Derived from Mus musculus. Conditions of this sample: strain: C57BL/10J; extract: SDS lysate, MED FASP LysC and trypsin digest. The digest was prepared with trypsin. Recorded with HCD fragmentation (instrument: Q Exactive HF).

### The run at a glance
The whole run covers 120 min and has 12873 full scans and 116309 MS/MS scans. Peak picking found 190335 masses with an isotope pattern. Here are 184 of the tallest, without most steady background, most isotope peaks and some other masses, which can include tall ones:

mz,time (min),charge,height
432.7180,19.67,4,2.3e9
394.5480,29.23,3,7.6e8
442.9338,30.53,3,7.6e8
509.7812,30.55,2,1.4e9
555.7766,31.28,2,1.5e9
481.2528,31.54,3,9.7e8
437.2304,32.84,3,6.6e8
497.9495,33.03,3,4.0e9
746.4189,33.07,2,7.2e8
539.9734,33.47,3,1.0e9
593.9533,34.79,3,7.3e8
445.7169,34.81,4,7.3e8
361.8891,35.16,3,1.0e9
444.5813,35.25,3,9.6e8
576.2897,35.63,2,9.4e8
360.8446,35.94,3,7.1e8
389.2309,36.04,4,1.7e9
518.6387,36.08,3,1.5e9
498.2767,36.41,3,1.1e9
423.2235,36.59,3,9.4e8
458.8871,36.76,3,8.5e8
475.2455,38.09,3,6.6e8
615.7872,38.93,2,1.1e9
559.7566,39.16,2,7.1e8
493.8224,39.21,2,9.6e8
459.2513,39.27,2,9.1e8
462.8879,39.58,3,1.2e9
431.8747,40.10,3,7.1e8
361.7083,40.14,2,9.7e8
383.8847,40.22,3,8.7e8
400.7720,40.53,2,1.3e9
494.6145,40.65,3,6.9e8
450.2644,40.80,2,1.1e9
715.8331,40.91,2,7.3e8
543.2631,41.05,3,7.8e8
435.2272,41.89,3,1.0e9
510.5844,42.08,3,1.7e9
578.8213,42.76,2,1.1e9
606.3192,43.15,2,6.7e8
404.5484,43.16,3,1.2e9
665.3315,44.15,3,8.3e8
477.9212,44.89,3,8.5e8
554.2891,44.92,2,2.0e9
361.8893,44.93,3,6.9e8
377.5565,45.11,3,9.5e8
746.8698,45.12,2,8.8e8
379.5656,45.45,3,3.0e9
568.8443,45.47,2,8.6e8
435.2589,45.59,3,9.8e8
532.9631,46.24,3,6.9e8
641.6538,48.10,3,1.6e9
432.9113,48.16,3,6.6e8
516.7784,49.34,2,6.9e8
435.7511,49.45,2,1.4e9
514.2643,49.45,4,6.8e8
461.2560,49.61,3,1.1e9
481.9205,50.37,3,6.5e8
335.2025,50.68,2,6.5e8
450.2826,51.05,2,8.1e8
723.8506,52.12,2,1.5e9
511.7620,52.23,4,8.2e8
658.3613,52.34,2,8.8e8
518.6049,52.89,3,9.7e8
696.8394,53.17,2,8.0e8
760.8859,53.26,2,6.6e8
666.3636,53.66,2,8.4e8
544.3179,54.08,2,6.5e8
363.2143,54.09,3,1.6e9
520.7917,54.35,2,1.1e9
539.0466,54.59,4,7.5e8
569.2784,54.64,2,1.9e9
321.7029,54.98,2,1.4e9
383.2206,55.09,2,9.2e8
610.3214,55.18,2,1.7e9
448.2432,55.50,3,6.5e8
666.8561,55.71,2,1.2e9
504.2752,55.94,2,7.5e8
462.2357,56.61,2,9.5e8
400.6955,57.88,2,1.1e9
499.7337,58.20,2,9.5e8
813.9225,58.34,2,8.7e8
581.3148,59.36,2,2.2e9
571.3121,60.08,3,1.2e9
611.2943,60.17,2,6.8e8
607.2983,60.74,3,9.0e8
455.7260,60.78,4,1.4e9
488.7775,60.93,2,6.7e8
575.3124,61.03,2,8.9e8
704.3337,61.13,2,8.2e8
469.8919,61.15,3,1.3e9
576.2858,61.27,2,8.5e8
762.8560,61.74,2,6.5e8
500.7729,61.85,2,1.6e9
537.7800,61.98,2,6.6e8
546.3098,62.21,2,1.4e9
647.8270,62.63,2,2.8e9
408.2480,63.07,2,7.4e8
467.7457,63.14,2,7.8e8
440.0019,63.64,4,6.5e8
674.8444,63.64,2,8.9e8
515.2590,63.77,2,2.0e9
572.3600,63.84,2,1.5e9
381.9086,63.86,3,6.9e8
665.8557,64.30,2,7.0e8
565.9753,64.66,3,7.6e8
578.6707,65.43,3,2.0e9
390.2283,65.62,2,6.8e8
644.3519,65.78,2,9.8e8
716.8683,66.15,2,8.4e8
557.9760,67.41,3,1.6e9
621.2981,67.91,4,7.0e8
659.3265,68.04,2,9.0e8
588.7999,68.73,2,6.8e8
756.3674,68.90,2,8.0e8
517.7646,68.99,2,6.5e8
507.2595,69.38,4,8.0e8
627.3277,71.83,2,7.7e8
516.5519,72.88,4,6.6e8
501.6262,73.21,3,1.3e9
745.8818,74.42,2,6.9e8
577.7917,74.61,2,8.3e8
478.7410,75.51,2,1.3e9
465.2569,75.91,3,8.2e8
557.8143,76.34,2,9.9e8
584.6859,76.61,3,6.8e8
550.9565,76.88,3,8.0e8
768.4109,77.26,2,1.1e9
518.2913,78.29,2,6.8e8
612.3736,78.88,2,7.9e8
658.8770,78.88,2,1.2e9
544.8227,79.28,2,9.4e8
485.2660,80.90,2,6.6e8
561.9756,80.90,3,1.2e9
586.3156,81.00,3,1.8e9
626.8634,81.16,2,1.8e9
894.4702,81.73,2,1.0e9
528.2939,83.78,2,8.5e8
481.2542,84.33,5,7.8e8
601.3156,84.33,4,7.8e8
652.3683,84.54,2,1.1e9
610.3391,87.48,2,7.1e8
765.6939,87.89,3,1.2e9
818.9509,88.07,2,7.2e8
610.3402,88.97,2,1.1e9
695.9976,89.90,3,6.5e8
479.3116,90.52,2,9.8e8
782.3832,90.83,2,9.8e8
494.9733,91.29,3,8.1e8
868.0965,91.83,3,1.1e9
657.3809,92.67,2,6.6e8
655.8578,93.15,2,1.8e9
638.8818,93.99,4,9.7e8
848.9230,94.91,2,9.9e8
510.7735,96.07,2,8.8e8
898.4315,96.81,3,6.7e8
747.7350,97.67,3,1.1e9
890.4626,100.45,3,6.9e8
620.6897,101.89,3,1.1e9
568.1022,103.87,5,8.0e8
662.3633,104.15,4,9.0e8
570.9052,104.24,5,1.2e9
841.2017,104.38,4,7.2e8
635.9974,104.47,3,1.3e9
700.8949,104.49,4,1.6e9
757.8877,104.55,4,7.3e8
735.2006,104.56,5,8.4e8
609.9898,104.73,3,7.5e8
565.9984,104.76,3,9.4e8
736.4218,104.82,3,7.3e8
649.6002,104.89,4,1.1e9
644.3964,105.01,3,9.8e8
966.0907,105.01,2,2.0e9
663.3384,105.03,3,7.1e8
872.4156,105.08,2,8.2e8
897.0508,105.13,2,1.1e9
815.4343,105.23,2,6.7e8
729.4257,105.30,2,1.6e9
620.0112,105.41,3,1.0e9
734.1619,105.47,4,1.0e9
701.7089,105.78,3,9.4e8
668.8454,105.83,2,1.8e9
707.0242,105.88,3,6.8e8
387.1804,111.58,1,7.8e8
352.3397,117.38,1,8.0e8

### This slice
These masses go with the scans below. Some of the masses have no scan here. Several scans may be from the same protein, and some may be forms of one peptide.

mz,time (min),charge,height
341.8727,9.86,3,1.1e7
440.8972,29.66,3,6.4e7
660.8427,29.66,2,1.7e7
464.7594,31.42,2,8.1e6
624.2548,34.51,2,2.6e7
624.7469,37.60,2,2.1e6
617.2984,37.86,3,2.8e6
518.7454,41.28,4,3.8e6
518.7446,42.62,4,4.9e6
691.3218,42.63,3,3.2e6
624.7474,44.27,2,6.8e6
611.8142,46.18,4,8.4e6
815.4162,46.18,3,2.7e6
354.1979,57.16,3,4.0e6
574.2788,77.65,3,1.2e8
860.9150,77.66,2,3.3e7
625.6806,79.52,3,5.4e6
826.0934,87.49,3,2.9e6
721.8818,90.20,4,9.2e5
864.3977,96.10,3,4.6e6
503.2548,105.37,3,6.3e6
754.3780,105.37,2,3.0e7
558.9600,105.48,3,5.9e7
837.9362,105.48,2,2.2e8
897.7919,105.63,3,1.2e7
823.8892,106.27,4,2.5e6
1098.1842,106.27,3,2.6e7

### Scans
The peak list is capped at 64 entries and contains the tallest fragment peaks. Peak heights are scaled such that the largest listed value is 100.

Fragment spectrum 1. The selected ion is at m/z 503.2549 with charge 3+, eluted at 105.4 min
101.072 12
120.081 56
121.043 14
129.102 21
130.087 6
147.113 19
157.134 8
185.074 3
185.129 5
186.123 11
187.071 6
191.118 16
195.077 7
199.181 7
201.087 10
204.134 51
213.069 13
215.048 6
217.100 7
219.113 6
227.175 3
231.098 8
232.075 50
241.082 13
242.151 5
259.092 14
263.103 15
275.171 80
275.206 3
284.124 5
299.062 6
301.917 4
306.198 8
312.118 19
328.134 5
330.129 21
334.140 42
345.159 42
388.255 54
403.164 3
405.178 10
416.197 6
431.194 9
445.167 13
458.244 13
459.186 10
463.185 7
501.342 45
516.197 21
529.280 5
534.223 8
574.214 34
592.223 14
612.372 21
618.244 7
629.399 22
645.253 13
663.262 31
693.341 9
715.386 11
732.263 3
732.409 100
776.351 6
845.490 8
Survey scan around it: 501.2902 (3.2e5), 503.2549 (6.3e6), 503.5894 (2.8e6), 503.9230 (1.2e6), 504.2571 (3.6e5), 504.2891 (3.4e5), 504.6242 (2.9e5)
Annotation:
- y7, 732.409
- y3, 275.171
- immonium F, 120.081
- y4, 388.255
- y2, 204.134
- int. CQ, 232.075
- y5, 501.342
- int. ICQ, 345.159
- int. AFD, 334.140
- b5-H2O, 574.214
- b6, 663.262
- y6, 629.399
- y1-H2O, 129.102
- y6-NH3, 612.372
- b3, 330.129
- b3-H2O, 312.118
- y1, 147.113
- int. AF-CO, 191.118
- int. FD, 263.103
- b2, 259.092
- b5, 592.223
- b6-H2O, 645.253
- int. ICQL, 458.244
- b2-H2O, 241.082
- immonium Q, 101.072
- y2-H2O, 186.123
- y7-NH3, 715.386
- int. EA, 201.087
- int. AFDA, 405.178
- b4-H2O, 459.186
- a2, 231.098
- int. AI-CO, 157.134
- y8, 845.490
- int. IC, 217.100
- int. LI-CO, 199.181
- int. EAFD, 463.185
- int. AICQ, 416.197
- int. DA, 187.071
- y1-NH3, 130.087
- int. AF, 219.113
- b7, 776.351
- int. AI, 185.129
- int. QL, 242.151
- int. LI, 227.175
- int. DAIC, 403.164
Proposed peptide: EEAFDAICQLIAGK [0.99]

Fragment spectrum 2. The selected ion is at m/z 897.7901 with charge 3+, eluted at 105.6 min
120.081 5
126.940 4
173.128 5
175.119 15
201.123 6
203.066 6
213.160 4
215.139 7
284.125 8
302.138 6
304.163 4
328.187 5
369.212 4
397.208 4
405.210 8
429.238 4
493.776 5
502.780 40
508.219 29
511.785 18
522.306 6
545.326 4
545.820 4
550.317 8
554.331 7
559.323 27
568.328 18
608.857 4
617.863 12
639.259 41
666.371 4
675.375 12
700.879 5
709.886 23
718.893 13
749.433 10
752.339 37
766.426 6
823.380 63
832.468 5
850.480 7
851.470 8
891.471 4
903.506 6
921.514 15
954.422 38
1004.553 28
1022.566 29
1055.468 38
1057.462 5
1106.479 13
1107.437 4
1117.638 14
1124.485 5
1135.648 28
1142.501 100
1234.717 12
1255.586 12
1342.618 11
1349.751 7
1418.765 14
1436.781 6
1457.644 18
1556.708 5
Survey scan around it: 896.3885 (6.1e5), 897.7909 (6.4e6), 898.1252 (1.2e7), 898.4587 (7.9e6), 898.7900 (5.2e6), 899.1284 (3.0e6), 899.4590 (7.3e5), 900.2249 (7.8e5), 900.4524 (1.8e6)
Annotation:
- y10, 1142.501
- y7, 823.380
- y5, 639.259
- b11-H2O 2+, 502.780
- y9, 1055.468
- y8, 954.422
- y6, 752.339
- b11, 1022.566
- y4, 508.219
- b12, 1135.648
- b11-H2O, 1004.553
- b12-H2O 2+, 559.323
- b15-H2O 2+, 709.886
- b11 2+, 511.785
- b12 2+, 568.328
- y13, 1457.644
- b10, 921.514
- y1, 175.119
- b12-H2O, 1117.638
- b15-H2O, 1418.765
- b15 2+, 718.893
- b14 2+, 675.375
- b13, 1234.717
- b13 2+, 617.863
- y11, 1255.586
- y12, 1342.618
- b8, 749.433
- int. VDS-H2O, 284.125
- y3, 405.210
- int. TL, 215.139
- b14, 1349.751
- b9, 850.480
- b10-H2O, 903.506
- b16-H2O 2+, 766.426
- int. DS, 203.066
- b5, 522.306
- int. SI, 201.123
- int. VDS, 302.138
- b15, 1436.781
- int. SI-CO, 173.128
- b9-H2O, 832.468
- int. LVD, 328.187
- y10-H2O, 1124.485
- y14, 1556.708
- int. TLVD, 429.238
- int. LV, 213.160
- y2, 304.163
- b13-H2O 2+, 608.857
- b14-H2O 2+, 666.371
Proposed peptide: LGTLHGGLTATLVDSISTMALMCTER [0.99]

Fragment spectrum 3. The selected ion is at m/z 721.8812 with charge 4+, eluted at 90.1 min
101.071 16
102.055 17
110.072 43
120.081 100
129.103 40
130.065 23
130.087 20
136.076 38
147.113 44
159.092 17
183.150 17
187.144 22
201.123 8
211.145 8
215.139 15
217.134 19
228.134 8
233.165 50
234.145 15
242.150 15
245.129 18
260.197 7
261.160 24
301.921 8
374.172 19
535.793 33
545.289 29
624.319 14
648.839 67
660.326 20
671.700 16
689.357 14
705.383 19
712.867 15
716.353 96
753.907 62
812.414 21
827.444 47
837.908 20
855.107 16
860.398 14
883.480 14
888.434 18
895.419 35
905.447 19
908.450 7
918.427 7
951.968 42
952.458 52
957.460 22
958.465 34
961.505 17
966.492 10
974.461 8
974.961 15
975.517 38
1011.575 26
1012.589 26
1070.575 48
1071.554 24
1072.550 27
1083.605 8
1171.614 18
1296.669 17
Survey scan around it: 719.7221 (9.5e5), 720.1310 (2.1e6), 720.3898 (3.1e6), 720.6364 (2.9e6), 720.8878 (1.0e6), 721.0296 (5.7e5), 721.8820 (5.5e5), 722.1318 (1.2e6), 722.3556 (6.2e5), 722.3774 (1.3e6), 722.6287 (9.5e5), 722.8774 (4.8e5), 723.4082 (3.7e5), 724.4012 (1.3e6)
Annotation:
- immonium F, 120.081
- y12 2+, 648.839
- y14 2+, 753.907
- y15 2+, 827.444
- y1, 147.113
- immonium H, 110.072
- y1-H2O, 129.103
- y9, 975.517
- immonium Y, 136.076
- y1-NH3, 130.087
- y13 2+, 705.383
- y12, 1296.669
- immonium E, 102.055
- immonium Q, 101.071
- b2, 242.150
- b6, 689.357
- y2, 260.197
Proposed peptide: LQNAVYSELNVFPLPSHPSAPPEHLK [0.90]

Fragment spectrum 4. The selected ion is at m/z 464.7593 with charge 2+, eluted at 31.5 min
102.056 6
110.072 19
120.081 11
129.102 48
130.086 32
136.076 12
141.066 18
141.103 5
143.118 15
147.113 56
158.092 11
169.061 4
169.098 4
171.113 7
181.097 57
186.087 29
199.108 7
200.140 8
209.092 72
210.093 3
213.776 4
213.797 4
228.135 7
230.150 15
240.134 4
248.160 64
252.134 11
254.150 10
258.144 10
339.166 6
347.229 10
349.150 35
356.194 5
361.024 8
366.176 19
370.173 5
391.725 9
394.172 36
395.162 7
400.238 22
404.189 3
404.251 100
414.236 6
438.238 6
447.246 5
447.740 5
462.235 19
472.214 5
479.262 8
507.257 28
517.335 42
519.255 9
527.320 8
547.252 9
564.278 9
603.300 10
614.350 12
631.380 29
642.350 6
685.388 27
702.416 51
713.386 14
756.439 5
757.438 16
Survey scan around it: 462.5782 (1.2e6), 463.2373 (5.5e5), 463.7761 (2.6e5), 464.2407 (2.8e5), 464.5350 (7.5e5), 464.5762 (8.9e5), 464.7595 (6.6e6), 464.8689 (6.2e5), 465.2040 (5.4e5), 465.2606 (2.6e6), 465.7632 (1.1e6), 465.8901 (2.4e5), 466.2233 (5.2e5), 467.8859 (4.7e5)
Annotation:
- y4, 404.251
- b2-H2O, 209.092
- y2, 248.160
- y1, 147.113
- y7, 702.416
- y1-H2O, 129.102
- y5, 517.335
- b4-H2O, 394.172
- y1-NH3, 130.086
- y6, 631.380
- int. AN, 186.087
- b5-H2O, 507.257
- y7-NH3, 685.388
- y8 2+, 400.238
- int. IG-CO, 143.118
- y2-H2O, 230.150
- y6-NH3, 614.350
- int. AN-CO, 158.092
- y3, 347.229
- int. GVT, 258.144
- b6-H2O, 564.278
- y8-NH3 2+, 391.725
- int. NI-CO, 200.140
- a2, 199.108
- int. IG, 171.113
- int. NI, 228.135
- a1, 102.056
- int. ANIG, 356.194
- int. PA-CO, 141.103
- int. GVT-H2O, 240.134
- int. PA, 169.098
- b2-H2O isotope, 210.093
Proposed peptide: EPANIGVTK [0.99]

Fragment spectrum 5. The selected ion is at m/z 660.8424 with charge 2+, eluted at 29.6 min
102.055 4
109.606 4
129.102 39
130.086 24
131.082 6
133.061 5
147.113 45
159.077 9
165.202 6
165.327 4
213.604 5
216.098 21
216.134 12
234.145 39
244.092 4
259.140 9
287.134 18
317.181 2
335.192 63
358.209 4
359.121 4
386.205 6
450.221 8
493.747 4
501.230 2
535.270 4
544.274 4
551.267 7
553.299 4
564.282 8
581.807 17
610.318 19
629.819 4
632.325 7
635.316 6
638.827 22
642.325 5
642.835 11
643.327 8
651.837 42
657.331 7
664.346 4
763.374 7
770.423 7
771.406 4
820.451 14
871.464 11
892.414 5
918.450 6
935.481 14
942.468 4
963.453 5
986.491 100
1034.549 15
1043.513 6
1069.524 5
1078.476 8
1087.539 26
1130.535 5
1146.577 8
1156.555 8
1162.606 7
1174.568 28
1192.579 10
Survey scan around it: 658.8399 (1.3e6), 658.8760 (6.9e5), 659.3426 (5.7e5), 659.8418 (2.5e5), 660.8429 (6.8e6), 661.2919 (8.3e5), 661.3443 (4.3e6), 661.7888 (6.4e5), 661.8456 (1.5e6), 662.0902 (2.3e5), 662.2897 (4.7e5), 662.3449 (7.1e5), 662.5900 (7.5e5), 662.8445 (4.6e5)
Annotation:
- b10, 986.491
- y3, 335.192
- y1, 147.113
- prec-H2O 2+, 651.837
- y1-H2O, 129.102
- y2, 234.145
- b12, 1174.568
- b11, 1087.539
- y1-NH3, 130.086
- b3, 216.098
- y12 2+, 610.318
- b4, 287.134
- y11 2+, 581.807
- y9, 1034.549
- y7, 820.451
- y8, 935.481
- y2-H2O, 216.134
- b9, 871.464
- b2, 159.077
- a4, 259.140
- y4, 450.221
- b12-H2O, 1156.555
- a12, 1146.577
- y11, 1162.606
- b8, 770.423
- y5, 551.267
- b7, 657.331
- b5, 386.205
- a2, 131.082
- y8-NH3, 918.450
- b11-H2O, 1069.524
- b11 2+, 544.274
- a5, 358.209
- b10 2+, 493.747
- y10 2+, 553.299
- b11-H2O 2+, 535.270
- y6, 664.346
- b6, 501.230
- y3-H2O, 317.181
Proposed peptide: TGGAVDRLTDTSK [0.99]
Apparently also in the isolation window: DQDAEQAPEYR (2+), giving b2 244.092, b3 359.121, y4 564.282, y5 635.316, y6 763.374, y7 892.414, y8 963.453, y9 1078.476

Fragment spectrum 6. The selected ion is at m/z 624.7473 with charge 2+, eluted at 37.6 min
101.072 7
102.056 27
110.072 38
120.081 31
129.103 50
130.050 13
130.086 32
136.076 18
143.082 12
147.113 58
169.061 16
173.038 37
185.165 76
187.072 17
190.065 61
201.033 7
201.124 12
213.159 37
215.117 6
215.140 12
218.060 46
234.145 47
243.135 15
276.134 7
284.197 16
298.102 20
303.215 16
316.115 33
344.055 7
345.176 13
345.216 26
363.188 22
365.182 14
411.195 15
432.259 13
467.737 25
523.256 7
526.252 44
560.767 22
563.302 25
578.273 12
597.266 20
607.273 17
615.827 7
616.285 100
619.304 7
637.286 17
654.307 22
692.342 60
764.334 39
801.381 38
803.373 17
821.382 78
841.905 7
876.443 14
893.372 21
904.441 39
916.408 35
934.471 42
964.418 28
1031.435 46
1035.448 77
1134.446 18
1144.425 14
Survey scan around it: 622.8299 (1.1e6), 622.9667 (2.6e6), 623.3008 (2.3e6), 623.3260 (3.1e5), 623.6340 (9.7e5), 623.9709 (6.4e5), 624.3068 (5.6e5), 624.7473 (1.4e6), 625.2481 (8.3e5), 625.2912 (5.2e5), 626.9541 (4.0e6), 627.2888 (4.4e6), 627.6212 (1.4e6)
Annotation:
- a2, 190.065
- y1, 147.113
- y1-H2O, 129.103
- y2, 234.145
- y8, 1031.435
- b2, 218.060
- y4, 526.252
- y6, 801.381
- y7, 916.408
- y1-NH3, 130.086
- immonium F, 120.081
- immonium E, 102.056
- y3, 363.188
- y5, 654.307
- immonium Y, 136.076
- y9, 1134.446
- y5-NH3, 637.286
- y3-H2O, 345.176
- b2-NH3, 201.033
- immonium Q, 101.072
Proposed peptide: NCN[Deamidated]DFQYESK [0.99]

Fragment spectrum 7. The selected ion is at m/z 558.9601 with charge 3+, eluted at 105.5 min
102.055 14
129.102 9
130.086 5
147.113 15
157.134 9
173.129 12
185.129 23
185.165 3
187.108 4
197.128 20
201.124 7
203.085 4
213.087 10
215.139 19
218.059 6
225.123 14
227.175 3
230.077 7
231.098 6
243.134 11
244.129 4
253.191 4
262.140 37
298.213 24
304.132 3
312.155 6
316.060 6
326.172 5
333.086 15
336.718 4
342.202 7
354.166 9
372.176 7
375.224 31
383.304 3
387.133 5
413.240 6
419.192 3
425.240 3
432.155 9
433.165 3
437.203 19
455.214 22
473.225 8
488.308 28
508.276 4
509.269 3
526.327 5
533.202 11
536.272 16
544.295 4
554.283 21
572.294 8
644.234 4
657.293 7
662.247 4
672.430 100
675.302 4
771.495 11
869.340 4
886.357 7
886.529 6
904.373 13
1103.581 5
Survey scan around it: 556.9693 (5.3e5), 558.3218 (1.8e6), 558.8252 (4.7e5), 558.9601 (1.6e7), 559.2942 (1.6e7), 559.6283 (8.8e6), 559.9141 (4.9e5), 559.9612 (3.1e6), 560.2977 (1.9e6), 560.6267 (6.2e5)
Annotation:
- y6, 672.430
- y2, 262.140
- y3, 375.224
- y4, 488.308
- int. LAL, 298.213
- int. LA, 185.129
- b4-H2O, 455.214
- b5-H2O, 554.283
- a2, 215.139
- y1, 147.113
- int. CND, 333.086
- a1, 102.055
- b2-H2O, 225.123
- b8, 904.373
- int. TV-CO, 173.129
- y7, 771.495
- b2, 243.134
- int. ET-H2O, 213.087
- int. LA-CO, 157.134
- int. VCND, 432.155
- b3-H2O, 354.166
- y1-H2O, 129.102
- b5, 572.294
- b4, 473.225
- int. TV, 201.124
- int. LLD, 342.202
- b8-H2O, 886.357
- b6-H2O, 657.293
- int. ND, 230.077
- b3, 372.176
- int. CN, 218.059
- int. ET, 231.098
- int. ALLD, 413.240
- y8, 886.529
- y10, 1103.581
- y1-NH3, 130.086
- y6 2+, 336.718
- b6, 675.302
- int. VC, 203.085
- y2-H2O, 244.129
- a5, 544.295
- int. TVC, 304.132
- int. LL, 227.175
Proposed peptide: ELETVCNDVLALLDK [0.99]

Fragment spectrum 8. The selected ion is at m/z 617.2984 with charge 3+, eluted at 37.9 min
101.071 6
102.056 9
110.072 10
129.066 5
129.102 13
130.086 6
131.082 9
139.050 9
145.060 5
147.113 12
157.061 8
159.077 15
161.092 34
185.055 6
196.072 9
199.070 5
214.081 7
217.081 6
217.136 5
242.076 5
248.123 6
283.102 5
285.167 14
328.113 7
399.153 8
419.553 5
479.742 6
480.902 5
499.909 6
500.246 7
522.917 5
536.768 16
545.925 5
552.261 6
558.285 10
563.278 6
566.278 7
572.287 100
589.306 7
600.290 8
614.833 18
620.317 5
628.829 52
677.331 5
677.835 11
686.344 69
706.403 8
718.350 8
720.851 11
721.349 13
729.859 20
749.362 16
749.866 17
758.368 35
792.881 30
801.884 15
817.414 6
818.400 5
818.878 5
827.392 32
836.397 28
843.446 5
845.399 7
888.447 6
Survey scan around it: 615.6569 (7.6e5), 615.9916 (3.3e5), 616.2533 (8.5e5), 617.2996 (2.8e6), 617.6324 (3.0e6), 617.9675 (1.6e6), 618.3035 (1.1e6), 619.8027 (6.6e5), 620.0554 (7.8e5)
Annotation:
- b12 2+, 572.287
- b14 2+, 686.344
- b13 2+, 628.829
- b16 2+, 758.368
- y2, 161.092
- b17-H2O 2+, 792.881
- b18-H2O 2+, 836.397
- b15 2+, 729.859
- b16-H2O 2+ isotope, 749.866
- b16-H2O 2+, 749.362
- b11 2+, 536.768
- int. SA, 159.077
- b17 2+, 801.884
- b3, 285.167
- b15-NH3 2+, 721.349
- b15-H2O 2+, 720.851
- b14-NH3 2+, 677.835
- immonium H, 110.072
- int. SA-CO, 131.082
- b8, 706.403
- b18 2+, 845.399
- a2, 101.071
- b10 2+, 479.742
- b12-H2O 2+, 563.278
- y3, 248.123
- int. SG, 145.060
- b14-H2O 2+, 677.331
- b2, 129.066
- b13-NH3 2+, 620.317
Proposed peptide: GARPGPGLHDNAIDSGSSAA [0.99]

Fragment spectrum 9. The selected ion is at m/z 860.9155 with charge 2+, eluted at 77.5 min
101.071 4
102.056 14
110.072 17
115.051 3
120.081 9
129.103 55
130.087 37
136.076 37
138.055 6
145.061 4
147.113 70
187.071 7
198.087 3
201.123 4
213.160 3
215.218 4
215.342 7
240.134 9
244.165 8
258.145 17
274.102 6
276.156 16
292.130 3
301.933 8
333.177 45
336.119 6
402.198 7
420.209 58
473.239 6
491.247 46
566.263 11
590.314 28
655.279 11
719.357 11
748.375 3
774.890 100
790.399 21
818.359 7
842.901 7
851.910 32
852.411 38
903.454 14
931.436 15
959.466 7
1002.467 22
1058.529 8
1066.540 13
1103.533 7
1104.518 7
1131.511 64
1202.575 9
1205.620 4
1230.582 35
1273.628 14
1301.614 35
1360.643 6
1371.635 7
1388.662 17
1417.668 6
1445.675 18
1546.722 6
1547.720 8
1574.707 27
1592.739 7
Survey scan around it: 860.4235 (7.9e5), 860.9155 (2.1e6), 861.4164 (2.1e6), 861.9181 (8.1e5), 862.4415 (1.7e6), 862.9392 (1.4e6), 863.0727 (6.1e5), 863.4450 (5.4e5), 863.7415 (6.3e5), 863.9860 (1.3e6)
Annotation:
- y13 2+, 774.890
- y1, 147.113
- b9, 1131.511
- y4, 420.209
- y1-H2O, 129.103
- y5, 491.247
- y3, 333.177
- prec-NH3 2+, 852.411
- immonium Y, 136.076
- y1-NH3, 130.087
- b10, 1230.582
- b11, 1301.614
- prec-H2O 2+, 851.910
- y6, 590.314
- b14, 1574.707
- b8, 1002.467
- y8, 790.399
- b13, 1445.675
- b12, 1388.662
- y2-H2O, 258.145
- y2, 276.156
- b7, 931.436
- immonium E, 102.056
- a11, 1273.628
- y10, 1066.540
- y7, 719.357
- b9 2+, 566.263
- b5, 655.279
- a14 isotope, 1547.720
- b6, 818.359
- int. GE, 187.071
- b12-NH3, 1371.635
- y4-H2O, 402.198
- y5-H2O, 473.239
- a13, 1417.668
- b3, 336.119
- int. SGE, 274.102
- a14, 1546.722
- a2, 145.061
- y11-NH3, 1205.620
Proposed peptide: GDYYRYLAEVASGEK [0.99]

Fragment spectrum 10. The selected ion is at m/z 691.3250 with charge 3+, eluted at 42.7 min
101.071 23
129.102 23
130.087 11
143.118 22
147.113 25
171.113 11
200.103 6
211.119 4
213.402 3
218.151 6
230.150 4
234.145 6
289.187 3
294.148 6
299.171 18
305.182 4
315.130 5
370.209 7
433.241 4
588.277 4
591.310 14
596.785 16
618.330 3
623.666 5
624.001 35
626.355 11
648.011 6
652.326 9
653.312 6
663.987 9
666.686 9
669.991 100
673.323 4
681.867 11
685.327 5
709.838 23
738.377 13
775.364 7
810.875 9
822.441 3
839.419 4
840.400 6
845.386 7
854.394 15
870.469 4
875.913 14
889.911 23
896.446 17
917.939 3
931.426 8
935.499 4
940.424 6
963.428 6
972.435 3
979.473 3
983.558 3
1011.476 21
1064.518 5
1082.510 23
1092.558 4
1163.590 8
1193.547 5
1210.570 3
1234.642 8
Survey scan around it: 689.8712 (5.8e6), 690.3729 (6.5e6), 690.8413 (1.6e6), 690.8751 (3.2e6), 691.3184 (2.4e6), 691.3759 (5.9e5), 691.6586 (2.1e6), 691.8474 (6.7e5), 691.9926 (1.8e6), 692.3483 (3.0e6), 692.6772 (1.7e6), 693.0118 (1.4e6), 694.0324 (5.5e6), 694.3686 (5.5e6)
Annotation:
- prec-CH4SO 3+, 669.991
- y1, 147.113
- y1-H2O, 129.102
- b12 2+, 709.838
- b16 2+, 889.911
- immonium Q, 101.071
- b15 2+, 854.394
- y1-NH3, 130.087
- b14 2+, 810.875
- b11 2+, 652.326
- b15-H2O 2+, 845.386
- b13 2+, 775.364
- y2, 294.148
- b17 2+, 963.428
- prec-H2O 3+, 685.327
- y2-CH4SO, 230.150
- b2-NH3, 211.119
Proposed peptide: ARLAEQAERYDDMASAM[Oxidation]K [0.90]

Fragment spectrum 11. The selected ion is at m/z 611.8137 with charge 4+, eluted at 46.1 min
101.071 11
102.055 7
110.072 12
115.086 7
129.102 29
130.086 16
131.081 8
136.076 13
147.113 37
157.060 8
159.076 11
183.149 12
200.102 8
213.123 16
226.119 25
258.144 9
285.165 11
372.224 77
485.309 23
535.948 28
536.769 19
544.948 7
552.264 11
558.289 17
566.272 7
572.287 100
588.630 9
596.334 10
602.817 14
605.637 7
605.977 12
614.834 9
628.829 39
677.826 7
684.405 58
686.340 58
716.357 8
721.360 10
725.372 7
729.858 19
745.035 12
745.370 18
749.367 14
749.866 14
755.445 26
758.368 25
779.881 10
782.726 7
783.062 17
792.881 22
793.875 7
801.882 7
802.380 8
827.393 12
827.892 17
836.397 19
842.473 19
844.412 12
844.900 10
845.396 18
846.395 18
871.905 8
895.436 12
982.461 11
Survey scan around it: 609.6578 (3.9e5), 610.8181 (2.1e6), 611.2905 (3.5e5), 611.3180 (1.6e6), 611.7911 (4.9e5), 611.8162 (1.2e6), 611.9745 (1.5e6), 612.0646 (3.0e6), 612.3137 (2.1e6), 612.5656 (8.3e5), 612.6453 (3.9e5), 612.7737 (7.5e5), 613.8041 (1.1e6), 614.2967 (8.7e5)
Compared with scan 8, the neutral mass is about 594.35 Da heavier. The peaks in common include scan 8's b11 2+, b12 2+, b13 2+, b14 2+, b15 2+, b16 2+, b17 2+ and b18 2+. Moved by the same mass: scan 8's y2 to 755.445 (y7 here), y3 to 842.473 (y8 here).
Annotation:
- b12 2+, 572.287
- y3, 372.224
- b14 2+, 686.340
- y6, 684.405
- b13 2+, 628.829
- y1, 147.113
- y1-H2O, 129.102
- y7, 755.445
- b16 2+, 758.368
- int. PQ, 226.119
- y4, 485.309
- b17-H2O 2+, 792.881
- b15 2+, 729.858
- b18-H2O 2+, 836.397
- y8, 842.473
- b11 2+, 536.769
- b18 2+, 845.396
- y1-NH3, 130.086
- b16-H2O 2+ isotope, 749.866
- b16-H2O 2+, 749.367
- immonium H, 110.072
- int. SA, 159.076
- b3, 285.165
- a2, 101.071
- y2-NH3, 258.144
- b17 2+ isotope, 802.380
- int. AQ, 200.102
- int. SA-CO, 131.081
- b17 2+, 801.882
- b14-NH3 2+, 677.826
Proposed peptide: GARPGPGLHDNAIDSGSSAAQLPQK [0.99]

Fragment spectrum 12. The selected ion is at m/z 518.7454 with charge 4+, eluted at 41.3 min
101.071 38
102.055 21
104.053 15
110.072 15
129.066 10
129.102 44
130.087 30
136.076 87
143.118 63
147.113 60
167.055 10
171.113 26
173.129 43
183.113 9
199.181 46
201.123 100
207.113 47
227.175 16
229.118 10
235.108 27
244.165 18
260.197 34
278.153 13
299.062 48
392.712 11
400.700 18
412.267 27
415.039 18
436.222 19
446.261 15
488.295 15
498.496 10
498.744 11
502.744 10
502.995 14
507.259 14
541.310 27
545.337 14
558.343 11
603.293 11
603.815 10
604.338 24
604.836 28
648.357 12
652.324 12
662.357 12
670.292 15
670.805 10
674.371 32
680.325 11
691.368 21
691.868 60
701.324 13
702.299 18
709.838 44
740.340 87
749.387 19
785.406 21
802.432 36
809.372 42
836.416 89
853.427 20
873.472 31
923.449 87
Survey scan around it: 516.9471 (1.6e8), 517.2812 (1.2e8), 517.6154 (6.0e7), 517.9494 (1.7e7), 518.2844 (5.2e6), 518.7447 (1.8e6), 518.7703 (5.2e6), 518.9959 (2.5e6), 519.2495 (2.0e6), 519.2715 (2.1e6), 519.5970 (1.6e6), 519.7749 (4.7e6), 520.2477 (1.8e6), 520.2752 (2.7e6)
Same neutral mass as scan 10, at another charge. A modification may sit on another residue here, which would move the fragments between the two sites. Shared peaks include scan 10's b11 2+, b12 2+ and y1.
Annotation:
- immonium Y, 136.076
- y1, 147.113
- y1-H2O, 129.102
- b12 2+, 709.838
- immonium Q, 101.071
- y1-NH3, 130.087
- b5, 541.310
- b4, 412.267
- immonium E, 102.055
- y4, 436.222
- y12 2+, 702.299
- immonium M, 104.053
- y5, 507.259
- prec-CH4SO 4+ isotope, 502.995
- b12-NH3 2+, 701.324
- y2, 278.153
- b11 2+, 652.324
- prec-CH4SO 4+, 502.744
Proposed peptide: ARLAEQAERYDDM[Oxidation]ASAMK [0.99]

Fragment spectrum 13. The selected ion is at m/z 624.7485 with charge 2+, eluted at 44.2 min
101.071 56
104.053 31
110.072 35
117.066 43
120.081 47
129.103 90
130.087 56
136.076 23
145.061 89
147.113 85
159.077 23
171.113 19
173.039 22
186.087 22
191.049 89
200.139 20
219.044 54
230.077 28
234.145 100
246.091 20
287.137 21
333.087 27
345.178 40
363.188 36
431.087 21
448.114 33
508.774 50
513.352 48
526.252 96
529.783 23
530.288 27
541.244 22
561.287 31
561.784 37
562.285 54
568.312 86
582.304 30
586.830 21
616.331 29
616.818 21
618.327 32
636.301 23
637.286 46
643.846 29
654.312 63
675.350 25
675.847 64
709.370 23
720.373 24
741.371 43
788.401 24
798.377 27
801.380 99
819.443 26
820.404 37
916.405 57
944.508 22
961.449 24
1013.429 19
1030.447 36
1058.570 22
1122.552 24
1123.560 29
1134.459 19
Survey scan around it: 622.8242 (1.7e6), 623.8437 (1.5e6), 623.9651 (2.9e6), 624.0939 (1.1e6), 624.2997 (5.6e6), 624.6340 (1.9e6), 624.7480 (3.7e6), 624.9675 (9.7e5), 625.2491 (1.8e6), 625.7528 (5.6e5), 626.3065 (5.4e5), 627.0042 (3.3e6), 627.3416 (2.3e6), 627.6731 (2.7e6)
Same precursor as scan 6, but 7 min later. A modification may sit on another residue here, which would move the fragments between the two sites. Shared peaks include that scan's y1, y2, y3, y4, y5, y6 and y7.
Annotation:
- y2, 234.145
- y6, 801.380
- y4, 526.252
- y1-H2O, 129.103
- a2, 191.049
- y1, 147.113
- y5, 654.312
- y7, 916.405
- immonium Q, 101.071
- y1-NH3, 130.087
- b2, 219.044
- immonium F, 120.081
- y5-NH3, 637.286
- y3-H2O, 345.178
- y3, 363.188
- y8, 1030.447
- b4, 448.114
- int. ND, 230.077
- b3, 333.087
- immonium Y, 136.076
- y5-H2O, 636.301
- b4-NH3, 431.087
- y8-NH3, 1013.429
Proposed peptide: N[Deamidated]CNDFQYESK [0.98]

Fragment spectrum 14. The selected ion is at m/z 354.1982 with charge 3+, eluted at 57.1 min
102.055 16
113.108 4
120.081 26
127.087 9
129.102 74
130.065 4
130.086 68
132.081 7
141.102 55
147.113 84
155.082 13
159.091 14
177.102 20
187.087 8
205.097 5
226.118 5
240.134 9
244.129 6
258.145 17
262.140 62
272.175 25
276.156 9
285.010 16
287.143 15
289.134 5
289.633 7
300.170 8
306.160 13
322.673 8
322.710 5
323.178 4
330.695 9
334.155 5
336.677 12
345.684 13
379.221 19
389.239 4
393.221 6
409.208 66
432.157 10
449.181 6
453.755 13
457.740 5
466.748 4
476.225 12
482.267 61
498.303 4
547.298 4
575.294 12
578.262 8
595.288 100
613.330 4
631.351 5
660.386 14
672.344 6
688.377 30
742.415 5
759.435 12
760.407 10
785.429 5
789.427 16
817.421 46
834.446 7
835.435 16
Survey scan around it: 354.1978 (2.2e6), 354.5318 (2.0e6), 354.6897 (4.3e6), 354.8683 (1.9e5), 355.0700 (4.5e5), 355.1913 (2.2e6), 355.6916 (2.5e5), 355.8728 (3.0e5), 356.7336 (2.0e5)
Annotation:
- y1, 147.113
- y1-H2O, 129.102
- y1-NH3, 130.086
- y8 2+, 482.267
- immonium F, 120.081
- y2-H2O, 258.145
- immonium E, 102.055
- b5 2+, 287.143
- b2, 155.082
- y7 2+, 453.755
- b6 2+, 336.677
- y6, 759.435
- int. GFDR, 476.225
- a2, 127.087
- y2, 276.156
- b6, 672.344
- b7 2+, 393.221
- y5 2+, 322.710
- b7, 785.429
- y6-NH3, 742.415
- b8 2+, 457.740
- y3, 389.239
- int. RVLE, 498.303
Proposed peptide: PGFDRVLEK [0.99]

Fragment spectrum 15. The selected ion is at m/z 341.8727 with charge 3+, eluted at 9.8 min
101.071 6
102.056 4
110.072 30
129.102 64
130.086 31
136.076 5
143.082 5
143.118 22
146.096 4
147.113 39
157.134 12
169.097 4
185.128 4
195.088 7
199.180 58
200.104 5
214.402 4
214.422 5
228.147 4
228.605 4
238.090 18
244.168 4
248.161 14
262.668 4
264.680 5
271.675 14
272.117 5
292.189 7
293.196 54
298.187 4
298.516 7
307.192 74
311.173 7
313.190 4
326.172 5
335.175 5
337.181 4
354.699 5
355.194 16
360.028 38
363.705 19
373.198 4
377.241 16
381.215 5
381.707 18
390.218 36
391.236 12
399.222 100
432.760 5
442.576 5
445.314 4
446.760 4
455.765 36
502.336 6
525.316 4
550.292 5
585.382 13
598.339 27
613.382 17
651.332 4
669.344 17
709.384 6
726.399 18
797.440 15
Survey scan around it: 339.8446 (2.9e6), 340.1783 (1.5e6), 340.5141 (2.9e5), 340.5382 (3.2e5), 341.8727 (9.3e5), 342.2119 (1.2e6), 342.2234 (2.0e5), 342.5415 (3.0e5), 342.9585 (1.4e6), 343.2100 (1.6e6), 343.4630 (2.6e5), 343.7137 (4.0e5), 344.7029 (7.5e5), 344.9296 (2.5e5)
Annotation:
- y7 2+, 399.222
- y1-H2O, 129.102
- a2, 199.180
- y1, 147.113
- y8 2+, 455.765
- y7-H2O 2+, 390.218
- y1-NH3, 130.086
- immonium H, 110.072
- y5, 598.339
- y6 2+, 363.705
- y6, 726.399
- y6-NH3 2+, 355.194
- y7, 797.440
- y2, 248.161
- int. IA-CO, 157.134
- immonium Q, 101.071
- int. AQ, 200.104
- y6-H2O 2+, 354.699
- y8-H2O 2+, 446.760
- int. IA, 185.128
Proposed peptide: LIAQGRHTK [0.99]

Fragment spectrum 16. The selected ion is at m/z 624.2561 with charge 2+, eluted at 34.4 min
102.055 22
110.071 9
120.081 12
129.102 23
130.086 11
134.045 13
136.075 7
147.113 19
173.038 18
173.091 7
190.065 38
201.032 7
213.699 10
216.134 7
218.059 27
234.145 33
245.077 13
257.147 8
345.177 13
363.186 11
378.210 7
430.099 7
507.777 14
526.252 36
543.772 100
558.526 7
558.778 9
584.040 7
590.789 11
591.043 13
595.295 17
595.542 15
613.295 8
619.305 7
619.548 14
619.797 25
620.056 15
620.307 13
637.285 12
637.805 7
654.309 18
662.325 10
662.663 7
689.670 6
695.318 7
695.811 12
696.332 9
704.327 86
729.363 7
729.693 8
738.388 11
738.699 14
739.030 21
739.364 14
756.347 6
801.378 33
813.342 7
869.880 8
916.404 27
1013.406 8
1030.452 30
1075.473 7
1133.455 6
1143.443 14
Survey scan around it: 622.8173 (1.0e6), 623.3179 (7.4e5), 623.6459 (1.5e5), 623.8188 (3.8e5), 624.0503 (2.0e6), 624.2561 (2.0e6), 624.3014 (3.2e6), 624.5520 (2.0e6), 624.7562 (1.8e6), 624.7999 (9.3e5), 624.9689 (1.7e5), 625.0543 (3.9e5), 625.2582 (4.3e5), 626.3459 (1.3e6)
Compared with scan 6, this peptide measures about 0.98 Da lighter. Shared peaks include scan 6's b2, y1, y2, y3, y4, y5, y6 and y7. Shifted by that mass: scan 6's y8 to 1030.452, y9 to 1133.455.
Annotation:
- a2, 190.065
- y4, 526.252
- y2, 234.145
- y6, 801.378
- y8, 1030.452
- y7, 916.404
- b2, 218.059
- y1-H2O, 129.102
- immonium E, 102.055
- y1, 147.113
- y5, 654.309
- y3-H2O, 345.177
- immonium F, 120.081
- y5-NH3, 637.285
- y1-NH3, 130.086
- y3, 363.186
- b4-NH3, 430.099
- b2-NH3, 201.032
- immonium Y, 136.075
- y2-H2O, 216.134
- y9, 1133.455
Proposed peptide: NCNDFQYESK [0.99]

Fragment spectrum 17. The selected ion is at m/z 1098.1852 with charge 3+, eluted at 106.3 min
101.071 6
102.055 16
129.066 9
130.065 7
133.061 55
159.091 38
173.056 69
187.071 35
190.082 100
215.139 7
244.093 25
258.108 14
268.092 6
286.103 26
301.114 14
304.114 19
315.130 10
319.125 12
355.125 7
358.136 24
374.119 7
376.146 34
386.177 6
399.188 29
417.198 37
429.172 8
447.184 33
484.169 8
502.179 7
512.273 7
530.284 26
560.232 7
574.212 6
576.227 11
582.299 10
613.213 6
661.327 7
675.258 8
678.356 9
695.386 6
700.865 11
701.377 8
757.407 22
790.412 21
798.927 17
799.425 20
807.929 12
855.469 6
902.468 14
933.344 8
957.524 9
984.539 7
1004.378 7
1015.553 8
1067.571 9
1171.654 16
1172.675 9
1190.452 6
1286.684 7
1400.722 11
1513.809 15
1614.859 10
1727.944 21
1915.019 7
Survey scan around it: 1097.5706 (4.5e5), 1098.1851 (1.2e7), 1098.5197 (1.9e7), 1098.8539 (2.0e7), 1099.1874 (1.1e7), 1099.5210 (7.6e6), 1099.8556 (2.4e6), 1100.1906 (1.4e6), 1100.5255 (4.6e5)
Annotation:
- y2, 190.082
- y2-NH3, 173.056
- y1, 133.061
- immonium W, 159.091
- b4, 417.198
- int. GE, 187.071
- y4, 376.146
- y5, 447.184
- b4-H2O, 399.188
- b5, 530.284
- b3-H2O, 286.103
- int. DQ, 244.093
- y4-H2O, 358.136
- b13 2+, 757.407
- b15, 1727.944
- b14-NH3 2+, 799.425
- b3, 304.114
- b14-H2O 2+, 798.927
- immonium E, 102.055
- b10, 1171.654
- b13, 1513.809
- b8, 902.468
- int. EAG, 258.108
- y3-H2O, 301.114
- b14 2+, 807.929
- y3, 319.125
- b12 2+, 700.865
- y6, 576.227
- b12, 1400.722
- b14, 1614.859
- int. AGEG, 315.130
- int. AG, 129.066
- y5-H2O, 429.172
- b9, 1015.553
- b11, 1286.684
- int. QDEE, 502.179
- int. TL, 215.139
- b5-H2O, 512.273
- b6, 661.327
- int. DEE, 374.119
- immonium Q, 101.071
- int. RDN, 386.177
- b15-H2O 2+, 855.469
Proposed peptide: DSTLIMQLLRDNLTLWTSDQQDEEAGEGN [0.99]

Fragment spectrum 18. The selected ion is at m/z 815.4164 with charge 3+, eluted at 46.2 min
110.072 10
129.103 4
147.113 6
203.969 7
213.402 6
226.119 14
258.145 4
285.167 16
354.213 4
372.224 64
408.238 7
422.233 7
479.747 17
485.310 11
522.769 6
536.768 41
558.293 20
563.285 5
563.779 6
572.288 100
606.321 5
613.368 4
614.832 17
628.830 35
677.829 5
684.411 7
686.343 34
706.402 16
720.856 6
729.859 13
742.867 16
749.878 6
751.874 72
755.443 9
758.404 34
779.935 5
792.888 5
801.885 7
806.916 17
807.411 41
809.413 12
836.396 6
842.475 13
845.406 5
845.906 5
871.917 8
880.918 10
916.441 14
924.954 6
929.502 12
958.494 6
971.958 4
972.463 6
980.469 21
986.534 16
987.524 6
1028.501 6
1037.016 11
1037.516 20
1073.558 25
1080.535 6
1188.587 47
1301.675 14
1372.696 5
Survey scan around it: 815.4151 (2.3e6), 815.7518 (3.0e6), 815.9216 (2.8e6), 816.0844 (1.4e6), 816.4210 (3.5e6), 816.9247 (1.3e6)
Same neutral mass as scan 11, at another charge and at about the same time. Recurring here: scan 11's b17 2+, b18 2+, y1, y3, y4, y6, y7 and y8.
Annotation:
- b12 2+, 572.288
- y3, 372.224
- y12, 1188.587
- b11 2+, 536.768
- b13 2+, 628.830
- b14 2+, 686.343
- y11, 1073.558
- b21 2+, 980.469
- b22 2+ isotope, 1037.516
- b10 2+, 479.747
- y10, 986.534
- b8, 706.402
- b3, 285.167
- y13, 1301.675
- int. PQ, 226.119
- b20 2+, 916.441
- y8, 842.475
- b15 2+, 729.859
- y9, 929.502
- prec-H2O 3+, 809.413
- b22 2+, 1037.016
- y4, 485.310
- immonium H, 110.072
- b19 2+, 880.918
- y7, 755.443
- b19-H2O 2+, 871.917
- y6, 684.411
- int. RPGP, 408.238
- b9 2+, 422.233
- b17 2+, 801.885
- b15-H2O 2+, 720.856
- y1, 147.113
- b18-H2O 2+, 836.396
- b12-NH3 2+, 563.779
- b10, 958.494
- b21-NH3 2+ isotope, 972.463
- y22 2+, 1080.535
- b22-NH3 2+, 1028.501
- b18 2+ isotope, 845.906
- b17-H2O 2+, 792.888
- b14-NH3 2+, 677.829
- b12-H2O 2+, 563.285
- b18 2+, 845.406
- y14, 1372.696
- y3-H2O, 354.213
- y1-H2O, 129.103
- b21-NH3 2+, 971.958
- y2-NH3, 258.145
- y5, 613.368
Proposed peptide: GARPGPGLHDNAIDSGSSAAQLPQK [0.99]

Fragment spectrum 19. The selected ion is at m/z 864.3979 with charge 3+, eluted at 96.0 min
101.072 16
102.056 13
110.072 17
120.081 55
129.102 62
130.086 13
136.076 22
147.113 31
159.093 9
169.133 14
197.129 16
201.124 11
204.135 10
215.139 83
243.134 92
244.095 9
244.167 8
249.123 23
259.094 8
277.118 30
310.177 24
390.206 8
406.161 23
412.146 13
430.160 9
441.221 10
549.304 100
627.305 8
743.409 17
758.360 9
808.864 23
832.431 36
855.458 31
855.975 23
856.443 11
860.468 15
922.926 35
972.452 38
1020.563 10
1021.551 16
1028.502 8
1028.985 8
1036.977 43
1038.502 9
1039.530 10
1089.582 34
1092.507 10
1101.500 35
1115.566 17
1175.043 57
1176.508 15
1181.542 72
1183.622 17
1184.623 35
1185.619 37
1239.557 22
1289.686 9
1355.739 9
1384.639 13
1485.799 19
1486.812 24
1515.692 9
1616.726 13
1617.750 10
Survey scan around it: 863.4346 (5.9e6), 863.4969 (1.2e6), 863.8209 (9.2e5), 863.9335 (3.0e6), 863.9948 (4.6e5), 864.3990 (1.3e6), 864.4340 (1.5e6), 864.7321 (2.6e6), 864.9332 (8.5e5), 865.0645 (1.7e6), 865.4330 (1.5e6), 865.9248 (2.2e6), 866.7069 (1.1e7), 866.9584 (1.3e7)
Annotation:
- b2, 243.134
- a2, 215.139
- y1-H2O, 129.102
- y18 2+, 1175.043
- immonium F, 120.081
- y16 2+, 1036.977
- y15 2+, 972.452
- y17 2+, 1101.500
- y14 2+, 922.926
- y1, 147.113
- int. EF, 277.118
- y2, 310.177
- int. EF-CO, 249.123
- y12 2+, 808.864
- int. EFE, 406.161
- y19 2+, 1239.557
- immonium Y, 136.076
- immonium Q, 101.072
- immonium E, 102.056
- y10, 1384.639
- y1-NH3, 130.086
- y12, 1616.726
- y3, 441.221
- y7, 1039.530
- y17-H2O 2+, 1092.507
- immonium W, 159.093
- y11, 1515.692
- int. EE, 259.094
- y4, 627.305
- b3, 390.206
Proposed peptide: IEFEEVDITMSEEQRQWMYK [0.99]

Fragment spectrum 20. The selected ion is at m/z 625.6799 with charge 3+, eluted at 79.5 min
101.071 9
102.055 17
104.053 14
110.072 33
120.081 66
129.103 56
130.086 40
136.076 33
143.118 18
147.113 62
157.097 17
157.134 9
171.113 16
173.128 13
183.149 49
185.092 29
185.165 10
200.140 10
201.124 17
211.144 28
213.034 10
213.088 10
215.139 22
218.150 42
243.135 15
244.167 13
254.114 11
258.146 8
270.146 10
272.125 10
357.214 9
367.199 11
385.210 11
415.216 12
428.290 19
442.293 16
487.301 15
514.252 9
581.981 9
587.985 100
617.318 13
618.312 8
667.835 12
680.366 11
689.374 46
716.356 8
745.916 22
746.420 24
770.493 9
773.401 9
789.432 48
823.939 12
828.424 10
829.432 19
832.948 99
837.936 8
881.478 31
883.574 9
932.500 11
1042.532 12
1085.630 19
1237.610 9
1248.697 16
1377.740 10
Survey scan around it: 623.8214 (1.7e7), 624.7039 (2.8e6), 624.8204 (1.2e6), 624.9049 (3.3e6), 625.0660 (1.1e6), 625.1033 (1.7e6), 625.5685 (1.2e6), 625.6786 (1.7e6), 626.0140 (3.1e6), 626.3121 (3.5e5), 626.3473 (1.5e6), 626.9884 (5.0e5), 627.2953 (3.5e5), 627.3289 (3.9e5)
Annotation:
- y16 3+, 587.985
- y15 2+, 832.948
- y1, 147.113
- y1-H2O, 129.103
- a2, 183.149
- y14 2+, 789.432
- y12 2+, 689.374
- y2, 218.150
- y1-NH3, 130.086
- immonium Y, 136.076
- y16 2+, 881.478
- int. PS, 185.092
- b2, 211.144
- y13 2+ isotope, 746.420
- int. IE-CO, 215.139
- y13 2+, 745.916
- y10, 1085.630
- y4, 428.290
- int. PS-CO, 157.097
- y2-NH3, 201.124
- immonium E, 102.055
- y8 2+, 442.293
- y11, 1248.697
- int. IE, 243.135
- y15-H2O 2+, 823.939
- int. PSS-H2O, 254.114
- y12-H2O 2+, 680.366
- b4-H2O, 367.199
- b4, 385.210
- int. PSS, 272.125
- y2-H2O, 200.140
- y12, 1377.740
- y8, 883.574
- y7, 770.493
- int. PSSIE, 514.252
- a4, 357.214
Proposed peptide: LPSSIEYSDLSRVPIAK [0.99]

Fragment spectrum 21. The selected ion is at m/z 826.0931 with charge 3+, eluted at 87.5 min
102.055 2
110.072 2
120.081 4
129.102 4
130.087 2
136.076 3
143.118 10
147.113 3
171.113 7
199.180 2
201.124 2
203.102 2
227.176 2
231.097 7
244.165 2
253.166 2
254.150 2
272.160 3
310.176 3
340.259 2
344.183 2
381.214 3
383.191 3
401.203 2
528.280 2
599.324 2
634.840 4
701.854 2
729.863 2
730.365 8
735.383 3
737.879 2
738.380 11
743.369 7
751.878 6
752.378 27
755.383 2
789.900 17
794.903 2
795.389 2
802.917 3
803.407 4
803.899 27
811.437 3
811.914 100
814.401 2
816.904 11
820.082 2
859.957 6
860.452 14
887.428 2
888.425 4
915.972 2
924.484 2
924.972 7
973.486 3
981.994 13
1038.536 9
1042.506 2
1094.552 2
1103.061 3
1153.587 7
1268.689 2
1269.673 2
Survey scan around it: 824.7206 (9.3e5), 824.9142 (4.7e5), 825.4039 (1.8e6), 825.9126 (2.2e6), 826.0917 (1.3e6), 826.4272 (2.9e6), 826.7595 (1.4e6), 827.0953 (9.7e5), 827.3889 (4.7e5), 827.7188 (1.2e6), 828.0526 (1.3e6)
Annotation:
- y15 2+, 860.452
- y17 2+, 981.994
- a2, 143.118
- y18 2+, 1038.536
- y20 2+, 1153.587
- int. TE, 231.097
- b2, 171.113
- y16 2+, 924.972
- y1-H2O, 129.102
- y14-NH3 2+, 803.407
- y1, 147.113
- y2, 310.176
- y3, 381.214
- b4-H2O, 383.191
- immonium Y, 136.076
- y19 2+, 1103.061
- y14-H2O 2+, 802.917
- y17-NH3 2+, 973.486
- b3, 272.160
- b4, 401.203
- int. LL, 227.176
- b3-H2O, 254.150
- int. TEL, 344.183
- y16-H2O 2+, 915.972
- y1-NH3, 130.087
- int. TE-CO, 203.102
- int. VT, 201.124
- prec-H2O 3+, 820.082
- a3, 244.165
- immonium E, 102.055
- int. LL-CO, 199.180
- y19-NH3 2+, 1094.552
- y13 2+, 755.383
Proposed peptide: AVTELNEPLSNEDRN[Deamidated]LLSVAYK [0.45] or AVTELNEPLSN[Deamidated]EDRNLLSVAYK [0.40] or AVTELN[Deamidated]EPLSNEDRNLLSVAYK [0.05]
The peaks do not settle the modification site.

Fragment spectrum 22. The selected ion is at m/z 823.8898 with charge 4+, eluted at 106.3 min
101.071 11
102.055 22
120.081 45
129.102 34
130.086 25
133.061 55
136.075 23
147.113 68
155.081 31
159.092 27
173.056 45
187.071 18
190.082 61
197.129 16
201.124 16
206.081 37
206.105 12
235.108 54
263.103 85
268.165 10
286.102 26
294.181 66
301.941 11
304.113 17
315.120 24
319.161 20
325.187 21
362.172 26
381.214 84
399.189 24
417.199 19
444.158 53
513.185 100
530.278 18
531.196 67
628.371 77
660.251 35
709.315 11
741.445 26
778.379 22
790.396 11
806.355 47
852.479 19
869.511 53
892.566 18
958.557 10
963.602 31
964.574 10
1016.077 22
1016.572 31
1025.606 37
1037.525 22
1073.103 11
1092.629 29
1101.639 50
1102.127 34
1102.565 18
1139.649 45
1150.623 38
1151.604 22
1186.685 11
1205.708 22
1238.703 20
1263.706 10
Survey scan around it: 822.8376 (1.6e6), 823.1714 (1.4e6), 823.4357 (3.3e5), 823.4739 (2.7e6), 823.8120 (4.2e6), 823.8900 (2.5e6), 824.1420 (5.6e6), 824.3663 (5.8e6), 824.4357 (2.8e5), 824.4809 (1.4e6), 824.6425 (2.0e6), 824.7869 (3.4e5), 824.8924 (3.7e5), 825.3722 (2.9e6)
The same neutral mass as scan 17, in a different charge state and at about the same time. Shared peaks include that scan's b3, b4, b5, y1 and y2.
Annotation:
- y2, 190.082
- y1, 133.061
- y2-NH3, 173.056
- immonium W, 159.092
- b3-H2O, 286.102
- b4-H2O, 399.189
- immonium E, 102.055
- b4, 417.199
- b5, 530.278
- b3, 304.113
- immonium Q, 101.071
Proposed peptide: DSTLIMQLLRDNLTLWTSDQQDEEAGEGN [0.60] or none of these [0.40]

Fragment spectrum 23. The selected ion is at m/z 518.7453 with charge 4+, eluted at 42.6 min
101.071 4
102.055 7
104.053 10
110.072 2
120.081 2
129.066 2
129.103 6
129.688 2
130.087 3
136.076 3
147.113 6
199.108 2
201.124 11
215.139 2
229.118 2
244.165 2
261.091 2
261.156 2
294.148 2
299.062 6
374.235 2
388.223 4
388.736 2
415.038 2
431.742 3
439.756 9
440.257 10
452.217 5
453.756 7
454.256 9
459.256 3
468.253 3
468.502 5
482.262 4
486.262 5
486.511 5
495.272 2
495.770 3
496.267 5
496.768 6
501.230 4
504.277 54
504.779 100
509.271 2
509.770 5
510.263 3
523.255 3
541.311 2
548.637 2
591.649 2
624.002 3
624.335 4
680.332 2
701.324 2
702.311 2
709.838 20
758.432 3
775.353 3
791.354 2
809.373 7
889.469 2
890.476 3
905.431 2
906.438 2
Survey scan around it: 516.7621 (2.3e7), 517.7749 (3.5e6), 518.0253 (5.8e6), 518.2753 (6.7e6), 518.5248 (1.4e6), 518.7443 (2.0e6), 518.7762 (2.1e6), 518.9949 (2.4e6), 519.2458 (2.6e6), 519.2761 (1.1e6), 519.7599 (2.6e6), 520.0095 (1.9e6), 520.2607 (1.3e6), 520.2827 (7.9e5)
Same precursor as scan 12. A modification may sit on another residue here, which would move the fragments between the two sites. Shared peaks include scan 12's b5, b12 2+ and y1.
Annotation:
- b9-H2O 2+, 504.277
- b12 2+, 709.838
- immonium M, 104.053
- immonium E, 102.055
- y1-H2O, 129.103
- y1, 147.113
- y4, 452.217
- immonium Q, 101.071
- b13 2+, 775.353
- y1-NH3, 130.087
- immonium Y, 136.076
- y5, 523.255
- y5-CH4SO, 459.256
- b12-NH3 2+, 701.324
- b5, 541.311
- y2, 294.148
Proposed peptide: ARLAEQAERYDDMASAM[Oxidation]K [0.90]

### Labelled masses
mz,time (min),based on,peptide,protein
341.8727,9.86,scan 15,LIAQGRHTK,Acot13
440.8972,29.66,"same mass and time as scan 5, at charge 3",TGGAVDRLTDTSK,Tppp3
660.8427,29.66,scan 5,TGGAVDRLTDTSK,Tppp3
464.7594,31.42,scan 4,EPANIGVTK,Tppp3
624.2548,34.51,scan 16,NCNDFQYESK,Ywhah
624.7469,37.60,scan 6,NCN[Deamidated]DFQYESK,Ywhah
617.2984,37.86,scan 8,GARPGPGLHDNAIDSGSSAA,Sdc3
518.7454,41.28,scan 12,ARLAEQAERYDDM[Oxidation]ASAMK,Ywhah
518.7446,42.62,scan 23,ARLAEQAERYDDMASAM[Oxidation]K,Ywhah
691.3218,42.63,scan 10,ARLAEQAERYDDMASAM[Oxidation]K,Ywhah
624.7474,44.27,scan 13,N[Deamidated]CNDFQYESK,Ywhah
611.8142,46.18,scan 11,GARPGPGLHDNAIDSGSSAAQLPQK,Sdc3
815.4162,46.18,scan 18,GARPGPGLHDNAIDSGSSAAQLPQK,Sdc3
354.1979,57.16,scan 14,PGFDRVLEK,Acot13
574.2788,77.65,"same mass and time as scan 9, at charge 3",GDYYRYLAEVASGEK,Ywhah
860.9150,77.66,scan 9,GDYYRYLAEVASGEK,Ywhah
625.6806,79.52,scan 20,LPSSIEYSDLSRVPIAK,Ube3c
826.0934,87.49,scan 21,AVTELNEPLSNEDRN[Deamidated]LLSVAYK (site uncertain),Ywhah
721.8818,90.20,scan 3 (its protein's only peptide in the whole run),LQNAVYSELNVFPLPSHPSAPPEHLK,Tbc1d19 (rests on one peptide)
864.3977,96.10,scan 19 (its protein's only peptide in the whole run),IEFEEVDITMSEEQRQWMYK,Sh3bgrl2 (rests on one peptide)
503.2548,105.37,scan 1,EEAFDAICQLIAGK,Tppp3
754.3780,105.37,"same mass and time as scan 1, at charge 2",EEAFDAICQLIAGK,Tppp3
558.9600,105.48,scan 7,ELETVCNDVLALLDK,Ywhah
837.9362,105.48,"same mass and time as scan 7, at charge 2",ELETVCNDVLALLDK,Ywhah
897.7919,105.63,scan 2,LGTLHGGLTATLVDSISTMALMCTER,Acot13
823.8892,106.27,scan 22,DSTLIMQLLRDNLTLWTSDQQDEEAGEGN (uncertain),"Ywhah, if the peptide is right"
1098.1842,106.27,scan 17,DSTLIMQLLRDNLTLWTSDQQDEEAGEGN,Ywhah

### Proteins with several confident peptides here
- Scans 1, 4 and 5: 3 peptides of Tubulin polymerization-promoting protein family member 3 (Tppp3, Q9CRB6). These scans cover residues 93-115 and 118-130 of its 176 residues.
- Scans 2, 14 and 15: 3 peptides of Acyl-coenzyme A thioesterase 13 (Acot13, Q9CQR4). These scans cover residues 19-27, 52-77 and 128-136 of its 140 residues.
- Scans 6, 7, 9, 10, 12, 13, 16, 17, 21 and 23: 6 peptides of 14-3-3 protein eta (Ywhah, P68510). These scans cover residues 11-50, 92-106, 111-120, 128-142 and 218-246 of its 246 residues. Scan 22 may belong here too.
- Scans 8, 11 and 18: 2 peptides of Syndecan-3 (Sdc3, Q64519). These scans cover residues 353-377 of its 442 residues.